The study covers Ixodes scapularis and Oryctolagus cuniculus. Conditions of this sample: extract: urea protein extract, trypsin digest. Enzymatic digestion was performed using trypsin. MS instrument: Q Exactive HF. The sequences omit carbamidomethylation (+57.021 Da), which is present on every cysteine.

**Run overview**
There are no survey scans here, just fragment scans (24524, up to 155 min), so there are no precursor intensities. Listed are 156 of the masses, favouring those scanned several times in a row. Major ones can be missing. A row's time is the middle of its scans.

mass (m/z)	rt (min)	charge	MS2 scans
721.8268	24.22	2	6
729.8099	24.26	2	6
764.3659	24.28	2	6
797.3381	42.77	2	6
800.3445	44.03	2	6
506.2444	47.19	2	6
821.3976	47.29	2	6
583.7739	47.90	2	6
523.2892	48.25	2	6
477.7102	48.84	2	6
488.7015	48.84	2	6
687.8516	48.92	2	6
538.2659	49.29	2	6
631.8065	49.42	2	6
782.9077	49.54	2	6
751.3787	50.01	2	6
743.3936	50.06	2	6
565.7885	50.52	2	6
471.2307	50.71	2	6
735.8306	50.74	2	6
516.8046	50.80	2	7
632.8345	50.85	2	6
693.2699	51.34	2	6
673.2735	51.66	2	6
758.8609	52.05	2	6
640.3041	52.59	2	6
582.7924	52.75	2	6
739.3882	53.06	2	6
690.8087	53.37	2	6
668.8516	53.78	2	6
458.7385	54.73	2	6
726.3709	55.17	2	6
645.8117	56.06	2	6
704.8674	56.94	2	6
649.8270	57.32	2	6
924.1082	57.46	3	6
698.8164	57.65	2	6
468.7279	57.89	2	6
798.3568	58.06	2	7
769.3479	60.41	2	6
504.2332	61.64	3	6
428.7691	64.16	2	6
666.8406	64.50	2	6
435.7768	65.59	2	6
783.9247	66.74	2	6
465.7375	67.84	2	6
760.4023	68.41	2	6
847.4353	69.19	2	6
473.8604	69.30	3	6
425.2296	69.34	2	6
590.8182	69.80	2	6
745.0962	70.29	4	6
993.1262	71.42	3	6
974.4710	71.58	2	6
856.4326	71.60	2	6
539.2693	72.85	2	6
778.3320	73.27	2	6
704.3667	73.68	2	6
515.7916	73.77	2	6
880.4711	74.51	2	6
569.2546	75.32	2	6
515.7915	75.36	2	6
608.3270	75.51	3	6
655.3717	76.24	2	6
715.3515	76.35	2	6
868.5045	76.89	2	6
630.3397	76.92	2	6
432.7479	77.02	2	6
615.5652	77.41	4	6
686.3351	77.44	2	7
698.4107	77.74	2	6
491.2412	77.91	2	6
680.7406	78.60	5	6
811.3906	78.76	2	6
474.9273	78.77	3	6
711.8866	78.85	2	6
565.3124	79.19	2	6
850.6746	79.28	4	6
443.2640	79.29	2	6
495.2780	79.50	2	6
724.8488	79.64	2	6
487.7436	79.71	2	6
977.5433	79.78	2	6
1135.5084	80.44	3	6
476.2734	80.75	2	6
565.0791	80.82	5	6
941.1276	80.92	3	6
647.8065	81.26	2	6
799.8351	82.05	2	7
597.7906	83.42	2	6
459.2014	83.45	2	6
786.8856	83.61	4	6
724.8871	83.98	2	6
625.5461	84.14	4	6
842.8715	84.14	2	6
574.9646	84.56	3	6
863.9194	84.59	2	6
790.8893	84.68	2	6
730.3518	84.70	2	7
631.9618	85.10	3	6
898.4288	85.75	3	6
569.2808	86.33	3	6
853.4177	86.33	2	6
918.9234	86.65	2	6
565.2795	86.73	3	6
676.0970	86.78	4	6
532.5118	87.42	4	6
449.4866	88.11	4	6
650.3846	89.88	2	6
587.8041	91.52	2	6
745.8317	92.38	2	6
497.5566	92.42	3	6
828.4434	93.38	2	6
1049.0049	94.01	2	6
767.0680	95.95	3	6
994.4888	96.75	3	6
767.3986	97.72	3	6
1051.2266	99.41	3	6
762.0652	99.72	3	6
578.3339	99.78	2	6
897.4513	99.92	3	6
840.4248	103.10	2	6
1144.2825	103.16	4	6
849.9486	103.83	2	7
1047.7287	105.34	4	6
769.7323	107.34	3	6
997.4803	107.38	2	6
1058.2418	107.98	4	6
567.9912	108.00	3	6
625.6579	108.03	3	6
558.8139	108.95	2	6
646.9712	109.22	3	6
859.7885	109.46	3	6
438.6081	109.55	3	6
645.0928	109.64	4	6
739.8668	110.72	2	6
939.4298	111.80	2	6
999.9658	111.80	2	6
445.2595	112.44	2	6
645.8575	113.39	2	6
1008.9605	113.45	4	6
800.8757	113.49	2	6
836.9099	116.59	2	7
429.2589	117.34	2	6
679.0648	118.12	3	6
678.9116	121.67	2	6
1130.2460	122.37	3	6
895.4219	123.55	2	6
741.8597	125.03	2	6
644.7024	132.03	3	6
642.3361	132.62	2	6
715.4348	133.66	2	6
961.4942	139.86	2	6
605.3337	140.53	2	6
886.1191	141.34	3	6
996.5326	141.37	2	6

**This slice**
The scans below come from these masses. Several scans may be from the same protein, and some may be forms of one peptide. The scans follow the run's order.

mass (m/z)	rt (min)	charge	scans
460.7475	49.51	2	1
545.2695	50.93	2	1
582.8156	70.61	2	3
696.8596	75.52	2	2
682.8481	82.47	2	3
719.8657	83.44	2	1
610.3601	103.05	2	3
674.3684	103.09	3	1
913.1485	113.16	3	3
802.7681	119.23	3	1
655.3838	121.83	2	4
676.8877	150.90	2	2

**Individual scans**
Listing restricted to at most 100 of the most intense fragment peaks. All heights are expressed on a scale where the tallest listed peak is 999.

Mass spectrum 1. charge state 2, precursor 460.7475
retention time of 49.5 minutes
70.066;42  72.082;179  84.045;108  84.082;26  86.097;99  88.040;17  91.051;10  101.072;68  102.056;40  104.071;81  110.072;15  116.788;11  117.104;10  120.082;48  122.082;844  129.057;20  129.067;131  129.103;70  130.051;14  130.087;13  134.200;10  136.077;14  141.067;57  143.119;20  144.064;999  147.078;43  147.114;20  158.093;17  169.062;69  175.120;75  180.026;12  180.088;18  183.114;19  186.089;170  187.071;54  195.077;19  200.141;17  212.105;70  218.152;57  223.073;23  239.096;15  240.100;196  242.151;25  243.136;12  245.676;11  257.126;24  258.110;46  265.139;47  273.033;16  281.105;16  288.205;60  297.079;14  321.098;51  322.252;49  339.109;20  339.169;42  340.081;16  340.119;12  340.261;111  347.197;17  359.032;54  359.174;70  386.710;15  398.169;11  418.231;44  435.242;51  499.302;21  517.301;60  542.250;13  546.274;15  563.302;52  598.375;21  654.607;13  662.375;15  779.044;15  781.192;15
Candidate sequences:
1. ANAFVAEAK | 99%
From: Malate dehydrogenase, mitochondrial (8028863, B7PH44)
Labelled peaks: 72.082 -> V immonium | 84.045 -> E-H2O immonium | 84.082 -> K-NH3 immonium | 102.056 -> E immonium | 120.082 -> F immonium | 129.103 -> y1-H2O | 130.087 -> y1-NH3 | 147.114 -> y1 | 158.093 -> a2 | 169.062 -> b2-NH3 | 186.089 -> b2 | 200.141 -> y2-H2O | 218.152 -> y2 | 240.100 -> b3-NH3 | 257.126 -> b3 | 347.197 -> y3 | 418.231 -> y4 | 517.301 -> y5

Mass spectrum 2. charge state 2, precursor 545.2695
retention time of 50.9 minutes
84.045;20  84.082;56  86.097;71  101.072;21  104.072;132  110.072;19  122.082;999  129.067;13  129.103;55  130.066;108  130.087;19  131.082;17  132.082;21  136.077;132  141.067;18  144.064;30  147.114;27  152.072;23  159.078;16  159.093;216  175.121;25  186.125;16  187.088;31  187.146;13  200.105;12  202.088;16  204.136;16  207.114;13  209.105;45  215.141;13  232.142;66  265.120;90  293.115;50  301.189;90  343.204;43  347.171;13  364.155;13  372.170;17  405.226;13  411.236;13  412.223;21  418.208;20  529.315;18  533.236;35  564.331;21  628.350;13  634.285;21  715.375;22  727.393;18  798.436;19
Candidate sequences: unassigned

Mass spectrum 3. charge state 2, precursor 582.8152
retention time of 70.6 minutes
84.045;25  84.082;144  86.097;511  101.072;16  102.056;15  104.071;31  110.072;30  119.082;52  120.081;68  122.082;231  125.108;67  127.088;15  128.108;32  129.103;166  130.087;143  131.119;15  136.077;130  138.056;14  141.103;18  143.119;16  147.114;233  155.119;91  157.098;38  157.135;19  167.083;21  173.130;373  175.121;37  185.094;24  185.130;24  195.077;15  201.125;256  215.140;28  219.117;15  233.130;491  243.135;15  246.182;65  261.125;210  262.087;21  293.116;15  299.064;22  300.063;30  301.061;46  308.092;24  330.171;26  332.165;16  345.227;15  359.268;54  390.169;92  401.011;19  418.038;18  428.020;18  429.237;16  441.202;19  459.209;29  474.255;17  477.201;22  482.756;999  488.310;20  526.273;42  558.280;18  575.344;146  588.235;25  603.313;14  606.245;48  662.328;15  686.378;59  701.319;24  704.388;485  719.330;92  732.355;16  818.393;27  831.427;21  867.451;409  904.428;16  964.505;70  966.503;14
Candidate sequences:
1. LSPYESELVK | 99%
From: Malate dehydrogenase, mitochondrial (8028863, B7PH44)
Labelled peaks: 84.045 -> E-H2O immonium | 84.082 -> K-NH3 immonium | 86.097 -> L/I immonium | 102.056 -> E immonium | 129.103 -> y1-H2O | 130.087 -> y1-NH3 | 136.077 -> Y immonium | 147.114 -> y1 | 157.098 -> int SP-CO | 167.083 -> int SP-H2O | 173.130 -> a2 | 185.094 -> int SP | 201.125 -> b2 | 215.140 -> int EL-CO | 233.130 -> int PY-CO | 243.135 -> int EL | 246.182 -> y2 | 261.125 -> int PY | 293.116 -> int YE | 330.171 -> int SEL | 359.268 -> y3 | 390.169 -> int PYE | 429.237 -> int SELV | 459.209 -> int ESEL | 477.201 -> int SPYE | 482.756 -> y8 2+ | 488.310 -> y4 | 526.273 -> y9 2+ | 575.344 -> y5 | 606.245 -> int PYESE | 686.378 -> y6-H2O | 704.388 -> y6 | 719.330 -> int PYESEL | 867.451 -> y7 | 964.505 -> y8

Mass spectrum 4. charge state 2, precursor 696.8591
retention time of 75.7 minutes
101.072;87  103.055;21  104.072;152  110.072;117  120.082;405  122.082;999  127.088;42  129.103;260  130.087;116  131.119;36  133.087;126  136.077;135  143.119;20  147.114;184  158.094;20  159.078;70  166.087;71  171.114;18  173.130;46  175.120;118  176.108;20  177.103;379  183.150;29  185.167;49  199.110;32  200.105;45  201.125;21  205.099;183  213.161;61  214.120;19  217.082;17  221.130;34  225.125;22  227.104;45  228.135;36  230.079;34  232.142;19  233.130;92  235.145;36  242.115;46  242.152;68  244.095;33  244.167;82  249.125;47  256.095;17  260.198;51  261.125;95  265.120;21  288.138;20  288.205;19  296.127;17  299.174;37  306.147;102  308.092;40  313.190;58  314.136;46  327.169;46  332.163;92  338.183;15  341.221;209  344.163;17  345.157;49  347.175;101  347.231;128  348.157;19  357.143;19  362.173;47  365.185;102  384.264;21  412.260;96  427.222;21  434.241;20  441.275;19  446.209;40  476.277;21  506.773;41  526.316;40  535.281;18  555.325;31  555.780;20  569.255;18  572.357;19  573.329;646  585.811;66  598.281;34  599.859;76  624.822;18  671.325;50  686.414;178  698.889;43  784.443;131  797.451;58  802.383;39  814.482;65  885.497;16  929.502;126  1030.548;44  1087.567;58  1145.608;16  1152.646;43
Candidate sequences:
1. GFTGTDQLPESLK | 99%
From: Malate dehydrogenase, mitochondrial (8028863, B7PH44)
Labelled peaks: 101.072 -> Q immonium | 120.082 -> F immonium | 129.103 -> y1-H2O | 130.087 -> y1-NH3 | 147.114 -> y1 | 177.103 -> a2 | 205.099 -> b2 | 260.198 -> y2 | 288.138 -> b3-H2O | 296.127 -> int PES-H2O | 306.147 -> b3 | 314.136 -> int PES | 345.157 -> b4-H2O | 347.231 -> y3 | 427.222 -> int LPES | 446.209 -> b5-H2O | 476.277 -> y4 | 506.773 -> y9-H2O 2+ | 535.281 -> y10-H2O 2+ | 573.329 -> y5 | 585.811 -> y11-H2O 2+ | 686.414 -> y6 | 797.451 -> y7-NH3 | 802.383 -> b8-H2O | 929.502 -> y8 | 1030.548 -> y9 | 1087.567 -> y10

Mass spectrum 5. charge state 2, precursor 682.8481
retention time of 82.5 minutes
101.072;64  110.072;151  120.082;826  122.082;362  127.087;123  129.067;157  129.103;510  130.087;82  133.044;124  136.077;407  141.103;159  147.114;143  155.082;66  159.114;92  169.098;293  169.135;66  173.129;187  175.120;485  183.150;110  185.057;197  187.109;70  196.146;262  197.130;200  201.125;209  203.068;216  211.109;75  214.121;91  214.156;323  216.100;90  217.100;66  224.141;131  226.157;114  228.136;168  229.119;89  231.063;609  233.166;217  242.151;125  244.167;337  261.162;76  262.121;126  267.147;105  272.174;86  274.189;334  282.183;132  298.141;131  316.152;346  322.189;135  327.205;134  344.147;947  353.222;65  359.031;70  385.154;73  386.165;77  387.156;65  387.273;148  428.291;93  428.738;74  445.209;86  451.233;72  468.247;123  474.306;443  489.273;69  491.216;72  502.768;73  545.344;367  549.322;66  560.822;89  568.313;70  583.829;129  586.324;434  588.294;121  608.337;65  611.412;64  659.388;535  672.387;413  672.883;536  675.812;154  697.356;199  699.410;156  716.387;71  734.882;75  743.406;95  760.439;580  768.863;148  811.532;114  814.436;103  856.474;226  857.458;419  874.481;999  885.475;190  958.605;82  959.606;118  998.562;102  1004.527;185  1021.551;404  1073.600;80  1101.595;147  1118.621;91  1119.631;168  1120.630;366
Candidate sequences:
1. DDLFNTNASIVR | 99%
From: Malate dehydrogenase, mitochondrial (8028863, B7PH44)
Labelled peaks: 120.082 -> F immonium | 173.129 -> int SI-CO | 175.120 -> y1 | 201.125 -> int SI | 203.068 -> a2 | 216.100 -> int NT | 229.119 -> int DL | 231.063 -> b2 | 233.166 -> int LF-CO | 261.162 -> int LF | 262.121 -> int FN | 274.189 -> y2 | 316.152 -> a3 | 344.147 -> b3 | 387.273 -> y3 | 428.738 -> y8-H2O 2+ | 474.306 -> y4 | 491.216 -> b4 | 502.768 -> y9-NH3 2+ | 545.344 -> y5 | 659.388 -> y6 | 743.406 -> y7-NH3 | 760.439 -> y7 | 856.474 -> y8-H2O | 857.458 -> y8-NH3 | 874.481 -> y8 | 1004.527 -> y9-NH3 | 1021.551 -> y9

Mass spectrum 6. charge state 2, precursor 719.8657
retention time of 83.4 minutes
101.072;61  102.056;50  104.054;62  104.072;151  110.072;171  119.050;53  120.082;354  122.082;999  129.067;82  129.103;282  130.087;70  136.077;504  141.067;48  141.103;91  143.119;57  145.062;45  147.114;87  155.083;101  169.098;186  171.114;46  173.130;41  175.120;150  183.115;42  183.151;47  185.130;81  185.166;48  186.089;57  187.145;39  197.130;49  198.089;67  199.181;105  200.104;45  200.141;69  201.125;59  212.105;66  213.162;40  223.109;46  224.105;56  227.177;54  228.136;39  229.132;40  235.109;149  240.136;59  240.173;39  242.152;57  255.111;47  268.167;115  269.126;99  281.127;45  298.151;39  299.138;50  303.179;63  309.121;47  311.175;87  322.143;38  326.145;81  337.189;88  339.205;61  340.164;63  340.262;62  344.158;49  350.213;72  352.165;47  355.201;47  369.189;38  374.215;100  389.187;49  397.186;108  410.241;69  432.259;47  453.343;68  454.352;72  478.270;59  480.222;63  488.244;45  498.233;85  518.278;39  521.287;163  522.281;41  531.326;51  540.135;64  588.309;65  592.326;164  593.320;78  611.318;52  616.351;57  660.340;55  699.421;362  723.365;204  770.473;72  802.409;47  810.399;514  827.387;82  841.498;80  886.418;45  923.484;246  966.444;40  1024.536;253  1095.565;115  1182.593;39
Candidate sequences:
1. AGAGSATLSMAFAGAR | 99%
From: Malate dehydrogenase, mitochondrial (8028863, B7PH44)
Labelled peaks: 101.072 -> a2 | 104.054 -> M immonium | 120.082 -> F immonium | 129.067 -> b2 | 175.120 -> y1 | 186.089 -> int GAG | 200.104 -> b3 | 229.132 -> y2-NH3 | 303.179 -> y3 | 326.145 -> b5-H2O | 344.158 -> b5 | 374.215 -> y4 | 397.186 -> b6-H2O | 498.233 -> b7-H2O | 521.287 -> y5 | 592.326 -> y6 | 611.318 -> b8-H2O | 723.365 -> y7 | 810.399 -> y8 | 923.484 -> y9 | 1024.536 -> y10 | 1095.565 -> y11 | 1182.593 -> y12

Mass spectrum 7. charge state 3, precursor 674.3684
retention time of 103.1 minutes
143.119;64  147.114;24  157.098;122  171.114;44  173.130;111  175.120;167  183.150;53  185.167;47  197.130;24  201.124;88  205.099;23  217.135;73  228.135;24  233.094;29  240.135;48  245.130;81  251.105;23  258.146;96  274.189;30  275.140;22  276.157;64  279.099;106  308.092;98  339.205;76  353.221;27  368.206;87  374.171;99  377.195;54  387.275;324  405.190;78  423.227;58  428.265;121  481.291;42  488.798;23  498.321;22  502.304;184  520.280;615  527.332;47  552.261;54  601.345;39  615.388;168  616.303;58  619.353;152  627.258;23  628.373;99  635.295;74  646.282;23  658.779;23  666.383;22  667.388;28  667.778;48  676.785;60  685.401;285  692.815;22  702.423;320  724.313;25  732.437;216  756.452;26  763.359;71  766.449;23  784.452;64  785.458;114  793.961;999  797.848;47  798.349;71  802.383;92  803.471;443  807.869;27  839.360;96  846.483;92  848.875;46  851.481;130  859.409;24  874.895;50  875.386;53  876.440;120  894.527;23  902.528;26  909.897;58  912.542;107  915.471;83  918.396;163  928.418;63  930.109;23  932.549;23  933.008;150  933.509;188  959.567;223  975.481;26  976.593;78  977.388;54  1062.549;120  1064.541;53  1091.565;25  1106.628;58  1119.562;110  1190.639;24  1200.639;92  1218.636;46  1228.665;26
Candidate sequences:
1. GVYDPNRIFGVTSLDIVR | 99%
From: Malate dehydrogenase, mitochondrial (8028863, B7PH44)
Labelled peaks: 157.098 -> b2 | 173.130 -> int VT-CO | 175.120 -> y1 | 201.124 -> int VT | 205.099 -> int FG | 240.135 -> int GVT-H2O | 251.105 -> int YD-CO | 258.146 -> int GVT | 274.189 -> y2 | 279.099 -> int YD | 368.206 -> int PNR | 387.275 -> y3 | 481.291 -> int PNRI | 502.304 -> y4 | 601.345 -> y11-H2O 2+ | 615.388 -> y5 | 646.282 -> b6 | 685.401 -> y6-NH3 | 702.423 -> y6 | 785.458 -> y7-H2O | 793.961 -> y14 2+ | 802.383 -> b7 | 803.471 -> y7 | 851.481 -> y15 2+ | 902.528 -> y8 | 915.471 -> b8 | 933.008 -> y16 2+ | 933.509 -> y16 2+ M+1 | 959.567 -> y9 | 1062.549 -> b9 | 1091.565 -> a10 | 1106.628 -> y10 | 1119.562 -> b10 | 1190.639 -> a11 | 1200.639 -> b11-H2O | 1218.636 -> b11

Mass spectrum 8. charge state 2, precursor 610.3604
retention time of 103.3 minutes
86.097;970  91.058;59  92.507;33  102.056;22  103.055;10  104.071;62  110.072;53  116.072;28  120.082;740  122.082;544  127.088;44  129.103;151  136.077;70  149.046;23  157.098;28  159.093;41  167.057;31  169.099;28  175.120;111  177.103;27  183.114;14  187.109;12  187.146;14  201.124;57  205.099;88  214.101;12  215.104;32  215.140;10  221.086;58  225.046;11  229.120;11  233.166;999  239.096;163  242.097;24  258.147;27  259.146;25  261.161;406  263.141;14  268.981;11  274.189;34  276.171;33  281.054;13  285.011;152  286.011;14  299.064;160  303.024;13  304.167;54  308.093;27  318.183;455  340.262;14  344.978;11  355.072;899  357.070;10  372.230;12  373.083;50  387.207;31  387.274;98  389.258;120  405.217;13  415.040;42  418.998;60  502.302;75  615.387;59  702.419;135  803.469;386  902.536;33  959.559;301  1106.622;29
Relative to scan 7, this peptide measures about 801.38 Da lighter. Recurring here: scan 7's y3, y4, y5, y6, y7, y8, y9 and y10. Moved by the same mass: scan 7's b10 to 318.183 (b3 here).
Candidate sequences:
1. IFGVTSLDIVR | 99%
From: Malate dehydrogenase, mitochondrial (8028863, B7PH44)
Labelled peaks: 86.097 -> L/I immonium | 120.082 -> F immonium | 129.103 -> int GV-CO | 157.098 -> int GV | 175.120 -> y1 | 177.103 -> int FG-CO | 183.114 -> int VT-H2O | 201.124 -> int VT | 205.099 -> int FG | 229.120 -> int LD | 233.166 -> a2 | 258.147 -> int GVT | 261.161 -> b2 | 274.189 -> y2 | 304.167 -> int FGV | 318.183 -> b3 | 387.274 -> y3 | 405.217 -> int FGVT | 502.302 -> y4 | 615.387 -> y5 | 702.419 -> y6 | 803.469 -> y7 | 902.536 -> y8 | 959.559 -> y9 | 1106.622 -> y10

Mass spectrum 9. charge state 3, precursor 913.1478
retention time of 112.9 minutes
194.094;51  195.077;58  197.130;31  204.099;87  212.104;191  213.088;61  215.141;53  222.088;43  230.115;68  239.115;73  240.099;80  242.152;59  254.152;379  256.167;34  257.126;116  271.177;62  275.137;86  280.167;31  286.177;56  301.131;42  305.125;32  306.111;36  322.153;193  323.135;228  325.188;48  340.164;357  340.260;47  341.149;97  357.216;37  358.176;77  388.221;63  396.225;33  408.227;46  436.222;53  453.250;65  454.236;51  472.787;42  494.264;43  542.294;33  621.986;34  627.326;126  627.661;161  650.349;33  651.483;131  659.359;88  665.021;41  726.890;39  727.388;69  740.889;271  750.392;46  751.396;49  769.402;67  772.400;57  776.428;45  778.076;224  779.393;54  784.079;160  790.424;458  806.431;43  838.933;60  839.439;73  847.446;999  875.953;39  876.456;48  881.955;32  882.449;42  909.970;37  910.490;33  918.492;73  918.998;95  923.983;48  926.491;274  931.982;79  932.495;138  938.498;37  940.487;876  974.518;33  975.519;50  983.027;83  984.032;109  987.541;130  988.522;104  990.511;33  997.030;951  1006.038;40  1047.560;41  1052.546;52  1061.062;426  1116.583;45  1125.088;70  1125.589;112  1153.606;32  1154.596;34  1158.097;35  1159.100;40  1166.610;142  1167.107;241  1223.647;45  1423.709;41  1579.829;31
Candidate sequences: unidentified

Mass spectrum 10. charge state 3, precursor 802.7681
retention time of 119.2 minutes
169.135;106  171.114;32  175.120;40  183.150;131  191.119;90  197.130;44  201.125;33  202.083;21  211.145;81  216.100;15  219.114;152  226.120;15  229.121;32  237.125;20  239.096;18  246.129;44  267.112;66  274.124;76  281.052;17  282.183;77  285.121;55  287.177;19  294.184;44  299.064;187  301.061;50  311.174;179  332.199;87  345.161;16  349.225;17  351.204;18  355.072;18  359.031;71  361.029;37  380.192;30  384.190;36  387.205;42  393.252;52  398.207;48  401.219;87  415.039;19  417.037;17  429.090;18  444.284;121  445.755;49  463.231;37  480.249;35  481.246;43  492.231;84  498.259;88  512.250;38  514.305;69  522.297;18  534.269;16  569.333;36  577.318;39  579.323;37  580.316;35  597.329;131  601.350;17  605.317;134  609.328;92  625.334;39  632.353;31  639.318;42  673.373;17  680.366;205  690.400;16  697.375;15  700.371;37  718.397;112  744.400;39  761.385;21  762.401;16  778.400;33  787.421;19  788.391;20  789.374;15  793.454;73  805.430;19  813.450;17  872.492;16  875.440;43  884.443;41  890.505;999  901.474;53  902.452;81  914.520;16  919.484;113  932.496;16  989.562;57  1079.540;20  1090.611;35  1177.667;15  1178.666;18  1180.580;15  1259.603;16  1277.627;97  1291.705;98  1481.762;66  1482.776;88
Candidate sequences:
1. AFLCIISNPVNSTVPIASEVFK | 99%
From: Malate dehydrogenase, mitochondrial (8028863, B7PH44)
Labelled peaks: 183.150 -> int PI-CO | 191.119 -> a2 | 197.130 -> y3 2+ | 201.125 -> int IS | 202.083 -> int SN | 211.145 -> int PI | 219.114 -> b2 | 229.121 -> int EV | 246.129 -> int LC-CO | 274.124 -> int LC | 282.183 -> int PIA | 294.184 -> y2 | 311.174 -> int NPV | 332.199 -> b3 | 393.252 -> y3 | 398.207 -> int SNPV | 445.755 -> y8 2+ | 492.231 -> b4 | 498.259 -> int PIASE | 522.297 -> y4 | 577.318 -> a5 | 580.316 -> y11-H2O 2+ | 597.329 -> int PIASEV | 605.317 -> b5 | 609.328 -> y5 | 680.366 -> y6 | 718.397 -> b6 | 744.400 -> y14 2+ | 787.421 -> b7-H2O | 793.454 -> y7 | 805.430 -> b7 | 872.492 -> y8-H2O | 890.505 -> y8 | 901.474 -> b8-H2O | 902.452 -> b8-NH3 | 919.484 -> b8 | 989.562 -> y9 | 1090.611 -> y10 | 1177.667 -> y11 | 1178.666 -> y11 M+1 | 1291.705 -> y12

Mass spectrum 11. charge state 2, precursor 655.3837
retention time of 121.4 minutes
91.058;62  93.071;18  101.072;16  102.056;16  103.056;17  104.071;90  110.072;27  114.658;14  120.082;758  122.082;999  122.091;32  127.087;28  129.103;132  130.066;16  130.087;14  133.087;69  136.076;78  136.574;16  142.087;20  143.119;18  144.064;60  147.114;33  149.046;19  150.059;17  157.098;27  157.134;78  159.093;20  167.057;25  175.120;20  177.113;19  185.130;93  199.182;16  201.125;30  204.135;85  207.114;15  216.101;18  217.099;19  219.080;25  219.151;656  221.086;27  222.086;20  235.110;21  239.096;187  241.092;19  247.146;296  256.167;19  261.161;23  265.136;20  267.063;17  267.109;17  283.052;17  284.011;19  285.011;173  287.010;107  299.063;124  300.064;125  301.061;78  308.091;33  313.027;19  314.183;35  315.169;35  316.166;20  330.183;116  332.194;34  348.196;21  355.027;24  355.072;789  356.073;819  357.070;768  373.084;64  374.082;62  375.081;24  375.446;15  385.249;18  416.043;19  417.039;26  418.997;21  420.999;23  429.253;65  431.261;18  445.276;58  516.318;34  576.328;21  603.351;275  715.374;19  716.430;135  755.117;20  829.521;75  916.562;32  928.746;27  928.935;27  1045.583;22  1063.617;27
Candidate sequences:
1. FVFSLISALQGK | 99%
From: Malate dehydrogenase, mitochondrial (8028863, B7PH44)
Labelled peaks: 101.072 -> Q immonium | 120.082 -> F immonium | 129.103 -> y1-H2O | 130.087 -> y1-NH3 | 147.114 -> y1 | 204.135 -> y2 | 219.151 -> a2 | 247.146 -> b2 | 314.183 -> y3-H2O | 315.169 -> y3-NH3 | 330.183 -> int FSL-H2O | 332.194 -> y3 | 348.196 -> int FSL | 385.249 -> int LISA | 445.276 -> y4 | 516.318 -> y5 | 576.328 -> b5-H2O | 603.351 -> y6 | 716.430 -> y7 | 829.521 -> y8 | 916.562 -> y9 | 1063.617 -> y10

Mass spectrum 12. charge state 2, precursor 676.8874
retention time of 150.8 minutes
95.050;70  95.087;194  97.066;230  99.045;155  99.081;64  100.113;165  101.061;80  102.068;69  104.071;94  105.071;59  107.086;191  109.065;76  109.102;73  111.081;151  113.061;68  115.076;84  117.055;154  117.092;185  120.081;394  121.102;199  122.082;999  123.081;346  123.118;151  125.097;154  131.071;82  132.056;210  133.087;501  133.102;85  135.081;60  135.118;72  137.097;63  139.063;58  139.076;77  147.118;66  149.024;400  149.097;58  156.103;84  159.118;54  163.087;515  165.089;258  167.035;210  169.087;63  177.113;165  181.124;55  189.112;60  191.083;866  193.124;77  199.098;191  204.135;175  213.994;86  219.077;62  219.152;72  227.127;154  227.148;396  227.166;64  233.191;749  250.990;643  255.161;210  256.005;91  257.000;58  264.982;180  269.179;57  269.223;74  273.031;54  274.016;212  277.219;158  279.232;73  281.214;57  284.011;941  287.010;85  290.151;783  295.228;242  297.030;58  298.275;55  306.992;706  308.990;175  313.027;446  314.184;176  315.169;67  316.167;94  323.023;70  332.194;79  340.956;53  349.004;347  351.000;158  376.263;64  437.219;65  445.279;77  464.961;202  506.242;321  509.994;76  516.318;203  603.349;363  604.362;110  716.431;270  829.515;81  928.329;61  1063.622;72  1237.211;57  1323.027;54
Compared with scan 11, this peptide measures about 43.01 Da heavier. Shared peaks include that scan's y2, y3, y4, y5, y6, y7, y8 and y10. Shifted by that mass: that scan's b2 to 290.151.
Candidate sequences:
1. (carb)-FVFSLISALQGK | 90%
From: Malate dehydrogenase, mitochondrial (8028863, B7PH44)
Labelled peaks: 120.081 -> F immonium | 163.087 -> a1 | 191.083 -> b1 | 204.135 -> y2 | 290.151 -> b2 | 314.184 -> y3-H2O | 315.169 -> y3-NH3 | 332.194 -> y3 | 437.219 -> b3 | 445.279 -> y4 | 506.242 -> b4-H2O | 516.318 -> y5 | 603.349 -> y6 | 716.431 -> y7 | 829.515 -> y8 | 1063.622 -> y10

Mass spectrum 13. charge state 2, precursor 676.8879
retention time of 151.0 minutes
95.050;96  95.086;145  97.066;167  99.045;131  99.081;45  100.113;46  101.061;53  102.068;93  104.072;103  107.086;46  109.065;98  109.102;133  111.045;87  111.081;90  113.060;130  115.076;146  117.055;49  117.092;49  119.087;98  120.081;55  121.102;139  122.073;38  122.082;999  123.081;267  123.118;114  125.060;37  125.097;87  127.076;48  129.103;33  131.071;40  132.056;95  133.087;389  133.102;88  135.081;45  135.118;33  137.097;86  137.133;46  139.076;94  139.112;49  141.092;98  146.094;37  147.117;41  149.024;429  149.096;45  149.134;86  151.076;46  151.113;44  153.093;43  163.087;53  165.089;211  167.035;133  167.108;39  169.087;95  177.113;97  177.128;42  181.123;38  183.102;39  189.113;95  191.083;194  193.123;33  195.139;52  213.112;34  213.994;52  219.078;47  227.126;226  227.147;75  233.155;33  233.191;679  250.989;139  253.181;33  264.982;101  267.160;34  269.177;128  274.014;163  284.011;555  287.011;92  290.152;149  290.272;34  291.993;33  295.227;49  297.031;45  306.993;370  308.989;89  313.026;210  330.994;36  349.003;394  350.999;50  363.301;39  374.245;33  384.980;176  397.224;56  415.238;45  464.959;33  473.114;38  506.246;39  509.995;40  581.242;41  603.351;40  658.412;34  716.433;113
Candidate sequences: no confident match

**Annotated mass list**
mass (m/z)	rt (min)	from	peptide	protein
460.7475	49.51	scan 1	ANAFVAEAK	Malate dehydrogenase, mitochondrial (B7PH44)
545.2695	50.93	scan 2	not assigned	-
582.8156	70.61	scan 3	LSPYESELVK	Malate dehydrogenase, mitochondrial (B7PH44)
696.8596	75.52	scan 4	GFTGTDQLPESLK	Malate dehydrogenase, mitochondrial (B7PH44)
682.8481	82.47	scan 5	DDLFNTNASIVR	Malate dehydrogenase, mitochondrial (B7PH44)
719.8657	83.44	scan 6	AGAGSATLSMAFAGAR	Malate dehydrogenase, mitochondrial (B7PH44)
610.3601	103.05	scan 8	IFGVTSLDIVR	Malate dehydrogenase, mitochondrial (B7PH44)
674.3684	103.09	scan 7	GVYDPNRIFGVTSLDIVR	Malate dehydrogenase, mitochondrial (B7PH44)
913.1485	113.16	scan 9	not assigned	-
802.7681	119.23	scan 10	AFLCIISNPVNSTVPIASEVFK	Malate dehydrogenase, mitochondrial (B7PH44)
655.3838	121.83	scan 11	FVFSLISALQGK	Malate dehydrogenase, mitochondrial (B7PH44)
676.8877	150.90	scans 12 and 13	(carb)-FVFSLISALQGK	Malate dehydrogenase, mitochondrial (B7PH44)

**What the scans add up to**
- Scans 1, 3, 4, 5, 6, 7, 8, 10, 11 and 12: 9 peptides of Malate dehydrogenase, mitochondrial (8028863, B7PH44). These scans cover residues 83-95, 115-126, 139-160, 163-189, 246-273 and 312-321 of its 340 residues.